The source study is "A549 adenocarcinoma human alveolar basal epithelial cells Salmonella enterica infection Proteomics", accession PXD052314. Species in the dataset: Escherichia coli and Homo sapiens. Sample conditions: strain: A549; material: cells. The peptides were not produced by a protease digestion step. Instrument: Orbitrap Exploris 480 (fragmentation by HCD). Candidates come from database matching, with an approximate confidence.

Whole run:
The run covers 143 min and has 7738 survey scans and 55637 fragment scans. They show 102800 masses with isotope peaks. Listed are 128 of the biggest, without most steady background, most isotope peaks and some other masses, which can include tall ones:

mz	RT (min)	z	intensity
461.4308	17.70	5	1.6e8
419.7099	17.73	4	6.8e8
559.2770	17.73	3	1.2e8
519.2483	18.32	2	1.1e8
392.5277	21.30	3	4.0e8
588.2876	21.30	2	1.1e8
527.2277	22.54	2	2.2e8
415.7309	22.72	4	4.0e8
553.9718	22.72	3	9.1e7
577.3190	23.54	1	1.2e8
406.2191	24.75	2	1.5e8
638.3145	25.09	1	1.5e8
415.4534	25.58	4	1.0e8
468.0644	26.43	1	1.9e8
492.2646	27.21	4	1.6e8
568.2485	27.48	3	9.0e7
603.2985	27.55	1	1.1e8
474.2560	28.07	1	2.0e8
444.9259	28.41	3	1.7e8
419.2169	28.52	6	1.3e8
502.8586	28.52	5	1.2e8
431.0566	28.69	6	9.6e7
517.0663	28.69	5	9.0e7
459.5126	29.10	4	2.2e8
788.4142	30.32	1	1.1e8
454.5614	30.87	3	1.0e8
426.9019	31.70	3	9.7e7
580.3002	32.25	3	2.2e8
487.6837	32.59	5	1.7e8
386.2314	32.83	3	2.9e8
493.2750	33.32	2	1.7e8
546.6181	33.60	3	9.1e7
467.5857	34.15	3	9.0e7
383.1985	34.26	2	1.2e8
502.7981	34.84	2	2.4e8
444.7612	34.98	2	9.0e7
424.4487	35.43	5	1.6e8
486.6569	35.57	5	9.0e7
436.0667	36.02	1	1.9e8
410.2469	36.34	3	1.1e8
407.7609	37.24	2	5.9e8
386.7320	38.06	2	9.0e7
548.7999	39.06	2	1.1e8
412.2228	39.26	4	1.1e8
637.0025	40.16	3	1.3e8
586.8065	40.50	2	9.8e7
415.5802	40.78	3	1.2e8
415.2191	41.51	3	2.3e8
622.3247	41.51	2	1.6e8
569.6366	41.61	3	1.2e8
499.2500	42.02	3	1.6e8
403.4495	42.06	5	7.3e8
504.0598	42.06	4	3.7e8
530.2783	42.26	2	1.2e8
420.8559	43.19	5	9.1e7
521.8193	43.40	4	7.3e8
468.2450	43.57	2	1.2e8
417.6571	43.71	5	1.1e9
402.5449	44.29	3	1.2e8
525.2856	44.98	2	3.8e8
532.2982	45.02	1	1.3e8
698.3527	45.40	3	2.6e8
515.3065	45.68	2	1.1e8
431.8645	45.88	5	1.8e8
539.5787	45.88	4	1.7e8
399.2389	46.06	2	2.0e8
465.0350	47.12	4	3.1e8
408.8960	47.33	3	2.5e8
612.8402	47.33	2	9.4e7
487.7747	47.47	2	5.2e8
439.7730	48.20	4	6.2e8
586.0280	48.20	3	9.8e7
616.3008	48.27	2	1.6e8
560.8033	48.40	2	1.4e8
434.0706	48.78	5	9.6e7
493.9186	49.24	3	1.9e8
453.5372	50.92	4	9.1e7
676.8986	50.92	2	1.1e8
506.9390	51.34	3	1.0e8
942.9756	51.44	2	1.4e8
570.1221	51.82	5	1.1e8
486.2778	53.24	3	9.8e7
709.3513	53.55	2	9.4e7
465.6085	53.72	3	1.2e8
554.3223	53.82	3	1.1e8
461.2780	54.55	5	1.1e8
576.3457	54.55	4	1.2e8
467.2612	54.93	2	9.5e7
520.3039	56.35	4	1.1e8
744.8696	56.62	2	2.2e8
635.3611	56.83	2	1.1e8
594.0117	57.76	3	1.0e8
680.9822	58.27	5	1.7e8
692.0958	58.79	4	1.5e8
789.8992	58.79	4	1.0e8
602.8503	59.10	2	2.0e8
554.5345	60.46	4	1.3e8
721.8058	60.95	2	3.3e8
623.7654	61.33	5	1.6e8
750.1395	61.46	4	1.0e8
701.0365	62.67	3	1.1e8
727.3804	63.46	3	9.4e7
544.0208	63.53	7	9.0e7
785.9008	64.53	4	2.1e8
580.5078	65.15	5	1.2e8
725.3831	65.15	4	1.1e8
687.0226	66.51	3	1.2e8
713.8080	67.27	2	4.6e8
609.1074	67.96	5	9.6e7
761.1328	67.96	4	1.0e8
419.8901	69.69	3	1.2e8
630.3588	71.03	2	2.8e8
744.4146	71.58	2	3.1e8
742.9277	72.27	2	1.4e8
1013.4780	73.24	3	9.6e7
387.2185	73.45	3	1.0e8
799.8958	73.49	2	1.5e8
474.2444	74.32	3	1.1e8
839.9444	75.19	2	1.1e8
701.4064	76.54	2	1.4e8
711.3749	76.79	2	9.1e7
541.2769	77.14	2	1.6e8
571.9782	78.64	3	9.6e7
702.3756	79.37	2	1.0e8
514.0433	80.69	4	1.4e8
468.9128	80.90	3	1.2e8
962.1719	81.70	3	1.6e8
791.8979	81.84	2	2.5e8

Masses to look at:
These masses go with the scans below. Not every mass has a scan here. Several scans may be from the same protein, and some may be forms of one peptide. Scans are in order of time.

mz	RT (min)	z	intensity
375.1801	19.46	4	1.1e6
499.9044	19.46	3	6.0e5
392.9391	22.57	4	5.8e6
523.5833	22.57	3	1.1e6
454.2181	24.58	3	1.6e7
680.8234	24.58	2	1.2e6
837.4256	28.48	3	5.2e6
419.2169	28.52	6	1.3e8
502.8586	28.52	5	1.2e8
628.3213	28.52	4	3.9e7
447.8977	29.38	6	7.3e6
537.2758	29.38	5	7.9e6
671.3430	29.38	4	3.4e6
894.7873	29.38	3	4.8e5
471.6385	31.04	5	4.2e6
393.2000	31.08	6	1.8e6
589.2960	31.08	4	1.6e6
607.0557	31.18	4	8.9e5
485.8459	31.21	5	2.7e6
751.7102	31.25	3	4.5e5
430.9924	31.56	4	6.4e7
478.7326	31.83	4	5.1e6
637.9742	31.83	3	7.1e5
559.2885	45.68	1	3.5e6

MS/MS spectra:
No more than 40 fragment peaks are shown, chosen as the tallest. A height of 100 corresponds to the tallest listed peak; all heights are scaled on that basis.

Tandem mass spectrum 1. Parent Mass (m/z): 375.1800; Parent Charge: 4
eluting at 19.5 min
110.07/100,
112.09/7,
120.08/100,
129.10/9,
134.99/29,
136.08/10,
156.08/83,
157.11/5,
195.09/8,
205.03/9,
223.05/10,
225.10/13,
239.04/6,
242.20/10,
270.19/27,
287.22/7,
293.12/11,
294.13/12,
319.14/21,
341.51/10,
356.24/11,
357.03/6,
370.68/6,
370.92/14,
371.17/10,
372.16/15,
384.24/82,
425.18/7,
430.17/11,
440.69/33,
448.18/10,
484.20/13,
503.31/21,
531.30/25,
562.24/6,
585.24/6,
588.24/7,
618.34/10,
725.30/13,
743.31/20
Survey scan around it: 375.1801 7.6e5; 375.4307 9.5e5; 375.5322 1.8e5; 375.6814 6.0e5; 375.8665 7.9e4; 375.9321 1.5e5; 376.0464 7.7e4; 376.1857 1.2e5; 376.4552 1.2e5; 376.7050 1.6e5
Fragment matches: 156.08 y1, 319.14 y2, 585.24 y4, 293.12 y4++, 743.31 y6, 372.16 y6++, 440.69 y7++, 294.13 y7+++, 484.20 y8++, 270.19 b2, 384.24 b3, 531.30 b4, 618.34 b5, 430.17 y3-H2O, 725.30 y6-H2O, 242.20 a2, 356.24 a3, 503.31 a4, 370.68 precursor-H2O++++, 370.92 precursor-NH3++++, 195.09 HG internal, 225.10 SH internal, 425.18 GTHE internal, 110.07 imm H, 112.09 imm R-NH3, 120.08 imm F, 136.08 imm Y, 371.17 precursor-NH3++++ M+1
Best hit: RLNFSHGTHEYH
Probability correct: 99%
Protein: Pyruvate kinase PKM (PKM, P14618)

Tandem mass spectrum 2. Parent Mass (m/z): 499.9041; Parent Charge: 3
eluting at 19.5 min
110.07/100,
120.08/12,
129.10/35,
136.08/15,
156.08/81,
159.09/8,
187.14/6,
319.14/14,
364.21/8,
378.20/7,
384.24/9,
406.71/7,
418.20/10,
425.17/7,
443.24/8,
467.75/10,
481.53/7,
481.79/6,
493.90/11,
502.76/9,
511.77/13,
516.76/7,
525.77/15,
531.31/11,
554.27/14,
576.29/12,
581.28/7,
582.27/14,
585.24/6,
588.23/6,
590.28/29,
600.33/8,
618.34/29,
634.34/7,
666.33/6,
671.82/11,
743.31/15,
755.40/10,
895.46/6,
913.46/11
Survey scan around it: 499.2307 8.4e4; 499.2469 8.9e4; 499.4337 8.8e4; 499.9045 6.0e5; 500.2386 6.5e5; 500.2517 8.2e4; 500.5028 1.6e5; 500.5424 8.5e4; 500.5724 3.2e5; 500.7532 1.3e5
Same neutral mass as scan 1, in a different charge state and at about the same time. Recurring here: scan 1's b3, b4, b5, y1, y2, y4 and y6.
Fragment matches: 156.08 y1, 319.14 y2, 585.24 y4, 743.31 y6, 384.24 b3, 531.31 b4, 618.34 b5, 755.40 b6, 378.20 b6++, 406.71 b7++, 913.46 b8, 525.77 b9++, 590.28 b10++, 671.82 b11++, 600.33 b5-H2O, 895.46 b8-H2O, 516.76 b9-H2O++, 581.28 b10-H2O++, 493.90 precursor-H2O+++, 425.17 GTHE internal, 110.07 imm H, 120.08 imm F, 136.08 imm Y
Best hit: RLNFSHGTHEYH
Probability correct: 99%
Protein: Pyruvate kinase PKM (PKM, P14618)

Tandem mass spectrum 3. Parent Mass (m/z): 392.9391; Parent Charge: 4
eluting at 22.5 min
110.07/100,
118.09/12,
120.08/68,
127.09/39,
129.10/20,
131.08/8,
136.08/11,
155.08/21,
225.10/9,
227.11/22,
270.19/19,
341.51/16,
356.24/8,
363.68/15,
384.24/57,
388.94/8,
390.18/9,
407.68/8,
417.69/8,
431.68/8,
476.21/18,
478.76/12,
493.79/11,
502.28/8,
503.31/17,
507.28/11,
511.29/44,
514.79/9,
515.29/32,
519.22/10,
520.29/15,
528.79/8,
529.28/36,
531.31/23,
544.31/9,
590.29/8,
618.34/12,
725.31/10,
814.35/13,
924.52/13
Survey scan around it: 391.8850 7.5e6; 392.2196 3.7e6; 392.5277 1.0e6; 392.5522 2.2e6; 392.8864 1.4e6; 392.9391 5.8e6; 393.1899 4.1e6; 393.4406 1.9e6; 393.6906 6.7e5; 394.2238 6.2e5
Compared with scan 1, this peptide measures about 71.04 Da heavier. Recurring here: scan 1's b2, b3, b4 and b5. Moved by the same mass, divided by the ion's charge: scan 1's y1 to 227.11 (y2 here), y2 to 390.18 (y3 here), y6 to 814.35 (y7 here), y6++ to 407.68 (y7++ here), y7++ to 476.21 (y8++ here).
Fragment matches: 227.11 y2, 390.18 y3, 519.22 y4, 814.35 y7, 407.68 y7++, 476.21 y8++, 270.19 b2, 384.24 b3, 531.31 b4, 618.34 b5, 590.29 b10++, 127.09 b2-NH3++, 356.24 a3, 503.31 a4, 225.10 SH internal, 110.07 imm H, 120.08 imm F, 136.08 imm Y
Best hit: RLNFSHGTHEYHA
Probability correct: 99%
Protein: Pyruvate kinase PKM (PKM, P14618)

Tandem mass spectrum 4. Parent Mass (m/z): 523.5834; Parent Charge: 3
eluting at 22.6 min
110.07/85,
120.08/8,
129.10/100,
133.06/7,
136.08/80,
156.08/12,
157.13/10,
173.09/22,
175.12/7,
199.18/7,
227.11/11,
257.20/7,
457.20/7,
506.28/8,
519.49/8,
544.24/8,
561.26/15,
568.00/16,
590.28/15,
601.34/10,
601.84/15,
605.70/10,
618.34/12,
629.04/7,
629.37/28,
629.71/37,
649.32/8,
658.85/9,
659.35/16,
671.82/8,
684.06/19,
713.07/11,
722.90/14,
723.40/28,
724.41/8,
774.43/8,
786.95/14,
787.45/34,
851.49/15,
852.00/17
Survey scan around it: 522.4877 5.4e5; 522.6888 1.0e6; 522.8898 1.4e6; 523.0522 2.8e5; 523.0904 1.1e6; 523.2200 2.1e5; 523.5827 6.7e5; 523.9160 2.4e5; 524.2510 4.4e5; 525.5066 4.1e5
Same neutral mass as scan 3, in a different charge state and at about the same time. Recurring here: scan 3's b5, b10++ and y2.
Fragment matches: 227.11 y2, 618.34 b5, 590.28 b10++, 671.82 b11++, 110.07 imm H, 120.08 imm F, 136.08 imm Y
Best hit: RLNFSHGTHEYHA
Probability correct: 90%
Protein: Pyruvate kinase PKM (PKM, P14618)

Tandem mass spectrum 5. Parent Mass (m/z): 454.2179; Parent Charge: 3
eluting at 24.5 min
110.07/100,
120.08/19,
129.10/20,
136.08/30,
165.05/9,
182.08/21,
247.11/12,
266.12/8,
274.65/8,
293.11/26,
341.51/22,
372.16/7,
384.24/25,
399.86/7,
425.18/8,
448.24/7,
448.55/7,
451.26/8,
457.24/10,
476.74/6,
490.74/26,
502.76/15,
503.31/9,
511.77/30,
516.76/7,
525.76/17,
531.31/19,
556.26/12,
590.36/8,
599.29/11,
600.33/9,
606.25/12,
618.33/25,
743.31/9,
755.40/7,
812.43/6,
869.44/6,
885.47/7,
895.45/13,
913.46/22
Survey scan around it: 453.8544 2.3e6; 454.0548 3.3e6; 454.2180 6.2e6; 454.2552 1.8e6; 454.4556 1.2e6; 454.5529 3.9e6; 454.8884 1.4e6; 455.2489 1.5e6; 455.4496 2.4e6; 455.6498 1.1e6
Against scan 2, this peptide measures about 137.06 Da lighter. Recurring here: scan 2's b3, b4, b5, b6, b8 and b9++. Moved by the same mass: scan 2's y2 to 182.08 (y1 here), y6 to 606.25 (y5 here).
Fragment matches: 182.08 y1, 606.25 y5, 743.31 y6, 372.16 y6++, 384.24 b3, 531.31 b4, 618.33 b5, 755.40 b6, 913.46 b8, 457.24 b8++, 525.76 b9++, 293.11 y2-H2O, 600.33 b5-H2O, 895.45 b8-H2O, 516.76 b9-H2O++, 503.31 a4, 885.47 a8, 448.55 precursor-NH3+++, 425.18 GTHE internal, 110.07 imm H, 120.08 imm F, 136.08 imm Y
Best hit: RLNFSHGTHEY
Probability correct: 99%
Protein: Pyruvate kinase PKM (PKM, P14618)

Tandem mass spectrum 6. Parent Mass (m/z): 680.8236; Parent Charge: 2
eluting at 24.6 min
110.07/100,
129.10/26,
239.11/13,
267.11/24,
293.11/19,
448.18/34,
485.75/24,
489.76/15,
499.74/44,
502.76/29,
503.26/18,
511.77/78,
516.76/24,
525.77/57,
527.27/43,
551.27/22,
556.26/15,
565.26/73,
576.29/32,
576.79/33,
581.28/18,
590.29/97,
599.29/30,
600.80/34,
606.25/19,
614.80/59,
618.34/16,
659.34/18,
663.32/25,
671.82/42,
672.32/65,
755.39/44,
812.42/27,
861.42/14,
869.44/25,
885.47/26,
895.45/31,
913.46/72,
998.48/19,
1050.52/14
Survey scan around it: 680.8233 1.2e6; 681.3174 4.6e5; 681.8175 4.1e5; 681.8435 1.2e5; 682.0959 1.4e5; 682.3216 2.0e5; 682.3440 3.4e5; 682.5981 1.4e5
Same neutral mass as scan 5, in a different charge state and at about the same time. Recurring here: scan 5's b5, b6, b8, b9++ and y5.
Fragment matches: 606.25 y5, 618.34 b5, 755.39 b6, 812.42 b7, 913.46 b8, 1050.52 b9, 525.77 b9++, 590.29 b10++, 293.11 y2-H2O, 895.45 b8-H2O, 516.76 b9-H2O++, 581.28 b10-H2O++, 885.47 a8, 671.82 precursor-H2O++, 672.32 precursor-NH3++, 239.11 TH internal, 267.11 HE internal, 110.07 imm H
Best hit: RLNFSHGTHEY
Probability correct: 99%
Protein: Pyruvate kinase PKM (PKM, P14618)

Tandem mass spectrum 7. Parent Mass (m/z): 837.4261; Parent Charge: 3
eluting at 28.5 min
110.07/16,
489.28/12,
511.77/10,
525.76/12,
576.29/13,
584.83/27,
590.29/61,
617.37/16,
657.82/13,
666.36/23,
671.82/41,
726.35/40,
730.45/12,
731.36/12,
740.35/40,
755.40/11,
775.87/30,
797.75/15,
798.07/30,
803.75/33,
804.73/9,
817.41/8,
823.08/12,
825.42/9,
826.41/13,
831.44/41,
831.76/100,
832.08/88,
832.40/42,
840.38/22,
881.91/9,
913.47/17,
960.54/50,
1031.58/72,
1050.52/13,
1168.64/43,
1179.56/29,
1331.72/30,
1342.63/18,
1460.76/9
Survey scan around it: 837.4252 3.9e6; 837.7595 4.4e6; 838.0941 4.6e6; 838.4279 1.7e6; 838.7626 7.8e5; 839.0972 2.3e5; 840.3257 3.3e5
Relative to scan 4, the neutral mass is about 941.53 Da heavier. Recurring here: scan 4's b10++ and b11++. Shifted by that mass: scan 4's y2 to 1168.64 (y10 here).
Fragment matches: 489.28 y4, 617.37 y5, 730.45 y6, 960.54 y8, 1031.58 y9, 1168.64 y10, 584.83 y10++, 1331.72 y11, 666.36 y11++, 1460.76 y12, 755.40 b6, 913.47 b8, 1050.52 b9, 525.76 b9++, 1179.56 b10, 590.29 b10++, 1342.63 b11, 671.82 b11++, 740.35 b12++, 775.87 b13++, 840.38 b14++, 881.91 b15-H2O++, 831.76 precursor-NH3+++, 110.07 imm H
Best hit: RLNFSHGTHEYHAETIKNVRT
Probability correct: 99%
Protein: Pyruvate kinase PKM (PKM, P14618)

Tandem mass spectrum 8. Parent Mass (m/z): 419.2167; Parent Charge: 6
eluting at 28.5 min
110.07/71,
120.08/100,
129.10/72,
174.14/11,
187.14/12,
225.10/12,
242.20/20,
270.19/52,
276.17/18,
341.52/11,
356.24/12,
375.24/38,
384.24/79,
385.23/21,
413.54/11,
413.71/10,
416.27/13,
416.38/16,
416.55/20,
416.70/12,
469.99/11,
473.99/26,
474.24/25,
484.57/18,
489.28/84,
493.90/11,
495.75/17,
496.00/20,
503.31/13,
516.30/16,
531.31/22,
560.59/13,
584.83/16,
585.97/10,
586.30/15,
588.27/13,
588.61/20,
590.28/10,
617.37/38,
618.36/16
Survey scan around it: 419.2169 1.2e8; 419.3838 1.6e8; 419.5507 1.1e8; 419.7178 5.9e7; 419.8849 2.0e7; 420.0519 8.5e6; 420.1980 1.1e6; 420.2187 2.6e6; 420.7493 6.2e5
Same neutral mass as scan 7, in a different charge state and at about the same time. The peaks in common include scan 7's b10++, y4, y5 and y10++.
Fragment matches: 276.17 y2, 375.24 y3, 489.28 y4, 617.37 y5, 516.30 y9++, 584.83 y10++, 585.97 y15+++, 270.19 b2, 384.24 b3, 531.31 b4, 590.28 b10++, 493.90 b12+++, 560.59 b14+++, 242.20 a2, 356.24 a3, 503.31 a4, 416.38 precursor-NH3^6, 225.10 SH internal, 110.07 imm H, 120.08 imm F, 416.55 precursor-NH3^6 M+1, 586.30 y15+++ M+1
Best hit: RLNFSHGTHEYHAETIKNVRT
Probability correct: 99%
Protein: Pyruvate kinase PKM (PKM, P14618)

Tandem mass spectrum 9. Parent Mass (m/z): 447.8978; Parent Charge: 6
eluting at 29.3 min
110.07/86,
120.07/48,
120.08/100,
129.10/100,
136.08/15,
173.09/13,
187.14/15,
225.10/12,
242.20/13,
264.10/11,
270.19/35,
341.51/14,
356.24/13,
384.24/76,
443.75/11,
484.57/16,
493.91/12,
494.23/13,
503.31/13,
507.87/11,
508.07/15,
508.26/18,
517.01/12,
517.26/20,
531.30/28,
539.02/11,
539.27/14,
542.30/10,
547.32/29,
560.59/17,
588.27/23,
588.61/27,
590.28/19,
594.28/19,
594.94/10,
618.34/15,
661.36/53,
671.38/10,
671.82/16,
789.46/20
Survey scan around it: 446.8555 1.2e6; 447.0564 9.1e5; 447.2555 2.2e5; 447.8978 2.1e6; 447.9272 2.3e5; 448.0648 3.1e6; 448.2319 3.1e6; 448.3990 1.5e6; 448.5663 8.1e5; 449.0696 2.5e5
Compared with scan 8, the neutral mass is about 172.09 Da heavier. The peaks in common include that scan's b2, b3, b4, b10++, b12+++ and b14+++. Moved by the same mass: that scan's y3 to 547.32 (y5 here), y4 to 661.36 (y6 here), y5 to 789.46 (y7 here).
Fragment matches: 120.07 y1, 547.32 y5, 661.36 y6, 789.46 y7, 270.19 b2, 384.24 b3, 531.30 b4, 618.34 b5, 590.28 b10++, 671.82 b11++, 493.91 b12+++, 560.59 b14+++, 594.28 b15+++, 173.09 y2-H2O, 517.26 b9-NH3++, 242.20 a2, 356.24 a3, 225.10 SH internal, 110.07 imm H, 120.08 imm F, 136.08 imm Y
Best hit: RLNFSHGTHEYHAETIKNVRTAT
Probability correct: 99%
Protein: Pyruvate kinase PKM (PKM, P14618)

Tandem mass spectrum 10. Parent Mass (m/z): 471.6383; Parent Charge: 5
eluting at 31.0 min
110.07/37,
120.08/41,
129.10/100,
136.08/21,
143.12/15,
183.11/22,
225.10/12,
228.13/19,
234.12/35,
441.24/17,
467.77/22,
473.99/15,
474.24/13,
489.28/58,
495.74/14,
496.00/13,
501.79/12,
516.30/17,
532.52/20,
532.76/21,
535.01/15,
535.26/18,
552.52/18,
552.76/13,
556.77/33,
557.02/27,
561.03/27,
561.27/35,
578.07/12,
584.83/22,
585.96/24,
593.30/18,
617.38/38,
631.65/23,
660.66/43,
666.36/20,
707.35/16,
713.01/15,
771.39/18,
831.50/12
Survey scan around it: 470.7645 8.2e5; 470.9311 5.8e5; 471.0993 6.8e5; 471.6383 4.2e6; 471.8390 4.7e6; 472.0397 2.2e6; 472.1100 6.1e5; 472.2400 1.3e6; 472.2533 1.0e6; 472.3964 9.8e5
Relative to scan 7, this peptide measures about 156.10 Da lighter. Recurring here: that scan's y4, y5, y10++ and y11++.
Fragment matches: 489.28 y4, 617.38 y5, 831.50 y7, 516.30 y9++, 584.83 y10++, 666.36 y11++, 585.96 y15+++, 631.65 y16+++, 228.13 b2, 660.66 b17+++, 110.07 imm H, 120.08 imm F, 136.08 imm Y
Best hit: LNFSHGTHEYHAETIKNVRT
Probability correct: 99%
Protein: Pyruvate kinase PKM (PKM, P14618)

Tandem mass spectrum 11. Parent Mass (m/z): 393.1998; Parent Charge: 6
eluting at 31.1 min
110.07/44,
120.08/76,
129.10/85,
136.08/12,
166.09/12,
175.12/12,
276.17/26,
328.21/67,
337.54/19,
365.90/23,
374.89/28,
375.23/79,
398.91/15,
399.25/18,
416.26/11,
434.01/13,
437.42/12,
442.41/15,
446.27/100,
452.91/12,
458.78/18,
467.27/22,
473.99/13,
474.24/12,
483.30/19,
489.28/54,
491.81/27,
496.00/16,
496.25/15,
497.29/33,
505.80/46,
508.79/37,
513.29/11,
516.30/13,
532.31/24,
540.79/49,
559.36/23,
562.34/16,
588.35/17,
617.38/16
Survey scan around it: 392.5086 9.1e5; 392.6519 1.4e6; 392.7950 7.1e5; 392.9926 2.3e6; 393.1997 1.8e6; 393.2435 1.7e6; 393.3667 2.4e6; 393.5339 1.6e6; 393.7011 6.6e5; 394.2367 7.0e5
Same neutral mass as scan 10, at another charge and at about the same time. The peaks in common include scan 10's y4, y5 and y9++.
Fragment matches: 276.17 y2, 375.23 y3, 489.28 y4, 617.38 y5, 416.26 y7++, 516.30 y9++, 110.07 imm H, 120.08 imm F, 136.08 imm Y
Best hit: LNFSHGTHEYHAETIKNVRT
Probability correct: 90%
Protein: Pyruvate kinase PKM (PKM, P14618)

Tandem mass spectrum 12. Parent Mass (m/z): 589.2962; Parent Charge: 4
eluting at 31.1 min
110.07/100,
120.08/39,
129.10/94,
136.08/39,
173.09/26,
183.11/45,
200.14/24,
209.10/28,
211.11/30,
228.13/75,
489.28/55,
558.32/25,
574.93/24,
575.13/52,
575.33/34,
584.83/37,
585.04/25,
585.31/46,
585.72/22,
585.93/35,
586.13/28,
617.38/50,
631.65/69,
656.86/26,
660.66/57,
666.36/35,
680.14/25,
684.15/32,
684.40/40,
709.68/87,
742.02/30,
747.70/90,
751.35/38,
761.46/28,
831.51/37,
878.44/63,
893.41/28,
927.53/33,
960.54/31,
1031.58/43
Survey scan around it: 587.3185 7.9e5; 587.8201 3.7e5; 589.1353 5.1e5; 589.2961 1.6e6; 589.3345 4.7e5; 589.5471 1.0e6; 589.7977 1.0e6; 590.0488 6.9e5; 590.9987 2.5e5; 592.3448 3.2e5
The same neutral mass as scan 10, at another charge and at about the same time. Recurring here: that scan's b2, b17+++, y4, y5, y7, y10++, y11++ and y16+++.
Fragment matches: 489.28 y4, 617.38 y5, 831.51 y7, 960.54 y8, 1031.58 y9, 584.83 y10++, 666.36 y11++, 878.44 y15++, 631.65 y16+++, 709.68 y18+++, 747.70 y19+++, 228.13 b2, 660.66 b17+++, 211.11 b2-NH3, 200.14 a2, 585.04 precursor-NH3++++, 209.10 HA internal, 110.07 imm H, 120.08 imm F, 136.08 imm Y
Best hit: LNFSHGTHEYHAETIKNVRT
Probability correct: 99%
Protein: Pyruvate kinase PKM (PKM, P14618)

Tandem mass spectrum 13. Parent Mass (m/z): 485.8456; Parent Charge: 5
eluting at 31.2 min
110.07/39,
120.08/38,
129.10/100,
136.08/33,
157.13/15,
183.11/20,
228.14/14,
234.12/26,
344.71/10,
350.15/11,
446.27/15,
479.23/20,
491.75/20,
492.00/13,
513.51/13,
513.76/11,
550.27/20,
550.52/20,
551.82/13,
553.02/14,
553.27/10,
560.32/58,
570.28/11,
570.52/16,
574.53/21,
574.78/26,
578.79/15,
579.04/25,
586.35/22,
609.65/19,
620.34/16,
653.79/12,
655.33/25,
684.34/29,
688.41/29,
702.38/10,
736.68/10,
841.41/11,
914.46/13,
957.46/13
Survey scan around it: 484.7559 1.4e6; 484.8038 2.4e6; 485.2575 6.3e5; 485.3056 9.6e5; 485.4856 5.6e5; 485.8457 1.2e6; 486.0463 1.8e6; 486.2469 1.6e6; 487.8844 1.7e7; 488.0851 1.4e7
Compared with scan 12, this peptide measures about 71.04 Da heavier. Recurring here: scan 12's b2. Shifted by that mass, divided by the ion's charge: that scan's y4 to 560.32 (y5 here), y5 to 688.41 (y6 here), y10++ to 620.34 (y11++ here), y16+++ to 655.33 (y17+++ here).
Fragment matches: 446.27 y4, 560.32 y5, 688.41 y6, 344.71 y6++, 551.82 y10++, 620.34 y11++, 609.65 y16+++, 655.33 y17+++, 684.34 y18+++, 228.14 b2, 653.79 b11-NH3++, 110.07 imm H, 120.08 imm F, 136.08 imm Y
Best hit: LNFSHGTHEYHAETIKNVRTA
Probability correct: 90%
Protein: Pyruvate kinase PKM (PKM, P14618)

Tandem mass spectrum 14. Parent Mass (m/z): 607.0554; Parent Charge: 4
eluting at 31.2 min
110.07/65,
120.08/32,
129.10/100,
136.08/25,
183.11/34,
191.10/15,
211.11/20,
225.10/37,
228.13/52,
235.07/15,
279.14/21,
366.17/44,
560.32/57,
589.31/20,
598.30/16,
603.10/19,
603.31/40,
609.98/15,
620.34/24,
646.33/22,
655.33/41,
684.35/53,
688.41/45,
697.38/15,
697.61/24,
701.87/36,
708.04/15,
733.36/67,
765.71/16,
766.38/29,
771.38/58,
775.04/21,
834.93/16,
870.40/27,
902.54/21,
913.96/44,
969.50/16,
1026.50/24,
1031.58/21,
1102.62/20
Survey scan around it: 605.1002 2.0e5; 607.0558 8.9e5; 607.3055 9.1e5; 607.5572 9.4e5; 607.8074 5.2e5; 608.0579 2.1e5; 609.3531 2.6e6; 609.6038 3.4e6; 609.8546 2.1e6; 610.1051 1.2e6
The same neutral mass as scan 13, in a different charge state and at about the same time. Shared peaks include scan 13's b2, y5, y6, y11++, y17+++ and y18+++.
Fragment matches: 191.10 y2, 560.32 y5, 688.41 y6, 902.54 y8, 1031.58 y9, 1102.62 y10, 620.34 y11++, 701.87 y12++, 834.93 y14++, 913.96 y16++, 655.33 y17+++, 684.35 y18+++, 733.36 y19+++, 771.38 y20+++, 228.13 b2, 211.11 b2-NH3, 225.10 SH internal, 110.07 imm H, 120.08 imm F, 136.08 imm Y
Best hit: LNFSHGTHEYHAETIKNVRTA
Probability correct: 99%
Protein: Pyruvate kinase PKM (PKM, P14618)

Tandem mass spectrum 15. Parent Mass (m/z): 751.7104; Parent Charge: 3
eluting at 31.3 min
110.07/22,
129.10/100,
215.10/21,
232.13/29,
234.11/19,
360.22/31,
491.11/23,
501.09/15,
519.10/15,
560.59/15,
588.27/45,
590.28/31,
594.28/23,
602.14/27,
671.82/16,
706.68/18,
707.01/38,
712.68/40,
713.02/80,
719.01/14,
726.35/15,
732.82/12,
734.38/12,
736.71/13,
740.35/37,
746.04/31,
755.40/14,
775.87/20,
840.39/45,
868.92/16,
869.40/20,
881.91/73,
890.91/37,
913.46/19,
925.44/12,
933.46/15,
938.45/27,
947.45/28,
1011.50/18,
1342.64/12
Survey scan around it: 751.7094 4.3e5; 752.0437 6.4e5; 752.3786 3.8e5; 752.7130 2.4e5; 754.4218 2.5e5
Relative to scan 7, this peptide measures about 257.15 Da lighter. Recurring here: that scan's b6, b8, b10++, b11, b11++, b12++, b13++ and b14++. Shifted by that mass: scan 7's y4 to 232.13 (y2 here), y5 to 360.22 (y3 here).
Fragment matches: 232.13 y2, 360.22 y3, 755.40 b6, 913.46 b8, 590.28 b10++, 1342.64 b11, 671.82 b11++, 740.35 b12++, 775.87 b13++, 840.39 b14++, 890.91 b15++, 947.45 b16++, 1011.50 b17++, 215.10 y2-NH3, 881.91 b15-H2O++, 938.45 b16-H2O++, 746.04 precursor-NH3+++, 110.07 imm H
Best hit: RLNFSHGTHEYHAETIKNV
Probability correct: 99%
Protein: Pyruvate kinase PKM (PKM, P14618)

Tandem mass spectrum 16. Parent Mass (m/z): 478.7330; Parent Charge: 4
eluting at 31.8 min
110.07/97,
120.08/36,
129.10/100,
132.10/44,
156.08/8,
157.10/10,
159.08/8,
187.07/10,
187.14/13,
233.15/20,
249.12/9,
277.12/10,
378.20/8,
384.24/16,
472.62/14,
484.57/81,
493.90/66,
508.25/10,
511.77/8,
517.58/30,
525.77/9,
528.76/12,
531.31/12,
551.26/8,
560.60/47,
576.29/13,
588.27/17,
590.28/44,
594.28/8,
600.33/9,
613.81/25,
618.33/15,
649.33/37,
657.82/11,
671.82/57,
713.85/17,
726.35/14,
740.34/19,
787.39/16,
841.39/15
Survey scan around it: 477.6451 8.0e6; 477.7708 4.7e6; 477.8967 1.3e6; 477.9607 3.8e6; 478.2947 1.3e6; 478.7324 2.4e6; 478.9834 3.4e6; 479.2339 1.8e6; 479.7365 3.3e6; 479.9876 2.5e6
Against scan 15, the neutral mass is about 341.21 Da lighter. The peaks in common include scan 15's b10++, b11++ and b12++.
Fragment matches: 132.10 y1, 233.15 y2, 384.24 b3, 531.31 b4, 618.33 b5, 378.20 b6++, 525.77 b9++, 590.28 b10++, 671.82 b11++, 740.34 b12++, 493.90 b12+++, 517.58 b13+++, 560.60 b14+++, 594.28 b15+++, 600.33 b5-H2O, 159.08 GT internal, 110.07 imm H, 120.08 imm F
Best hit: RLNFSHGTHEYHAETI
Probability correct: 99%
Protein: Pyruvate kinase PKM (PKM, P14618)

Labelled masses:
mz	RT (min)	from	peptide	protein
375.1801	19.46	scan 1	RLNFSHGTHEYH	PKM
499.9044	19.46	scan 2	RLNFSHGTHEYH	PKM
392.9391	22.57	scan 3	RLNFSHGTHEYHA	PKM
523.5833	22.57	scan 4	RLNFSHGTHEYHA	PKM
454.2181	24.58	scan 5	RLNFSHGTHEY	PKM
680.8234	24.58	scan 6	RLNFSHGTHEY	PKM
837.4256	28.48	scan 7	RLNFSHGTHEYHAETIKNVRT	PKM
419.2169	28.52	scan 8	RLNFSHGTHEYHAETIKNVRT	PKM
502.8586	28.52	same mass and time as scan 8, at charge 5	RLNFSHGTHEYHAETIKNVRT	PKM
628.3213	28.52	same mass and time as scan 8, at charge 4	RLNFSHGTHEYHAETIKNVRT	PKM
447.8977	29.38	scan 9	RLNFSHGTHEYHAETIKNVRTAT	PKM
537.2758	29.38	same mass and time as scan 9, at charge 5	RLNFSHGTHEYHAETIKNVRTAT	PKM
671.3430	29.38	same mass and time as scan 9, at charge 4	RLNFSHGTHEYHAETIKNVRTAT	PKM
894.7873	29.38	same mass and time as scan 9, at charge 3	RLNFSHGTHEYHAETIKNVRTAT	PKM
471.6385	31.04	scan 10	LNFSHGTHEYHAETIKNVRT	PKM
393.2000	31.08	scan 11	LNFSHGTHEYHAETIKNVRT	PKM
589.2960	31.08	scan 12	LNFSHGTHEYHAETIKNVRT	PKM
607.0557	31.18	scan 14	LNFSHGTHEYHAETIKNVRTA	PKM
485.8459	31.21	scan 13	LNFSHGTHEYHAETIKNVRTA	PKM
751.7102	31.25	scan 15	RLNFSHGTHEYHAETIKNV	PKM
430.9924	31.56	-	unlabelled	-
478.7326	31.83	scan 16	RLNFSHGTHEYHAETI	PKM
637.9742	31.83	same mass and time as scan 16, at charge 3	RLNFSHGTHEYHAETI	PKM
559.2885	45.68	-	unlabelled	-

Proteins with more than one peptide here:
- Scans 1, 2, 3, 4, 5, 6, 7, 8, 9, 10, 11, 12, 13, 14, 15 and 16: 9 peptides of Pyruvate kinase PKM (PKM, P14618). These scans cover residues 73-95 of its 531 residues.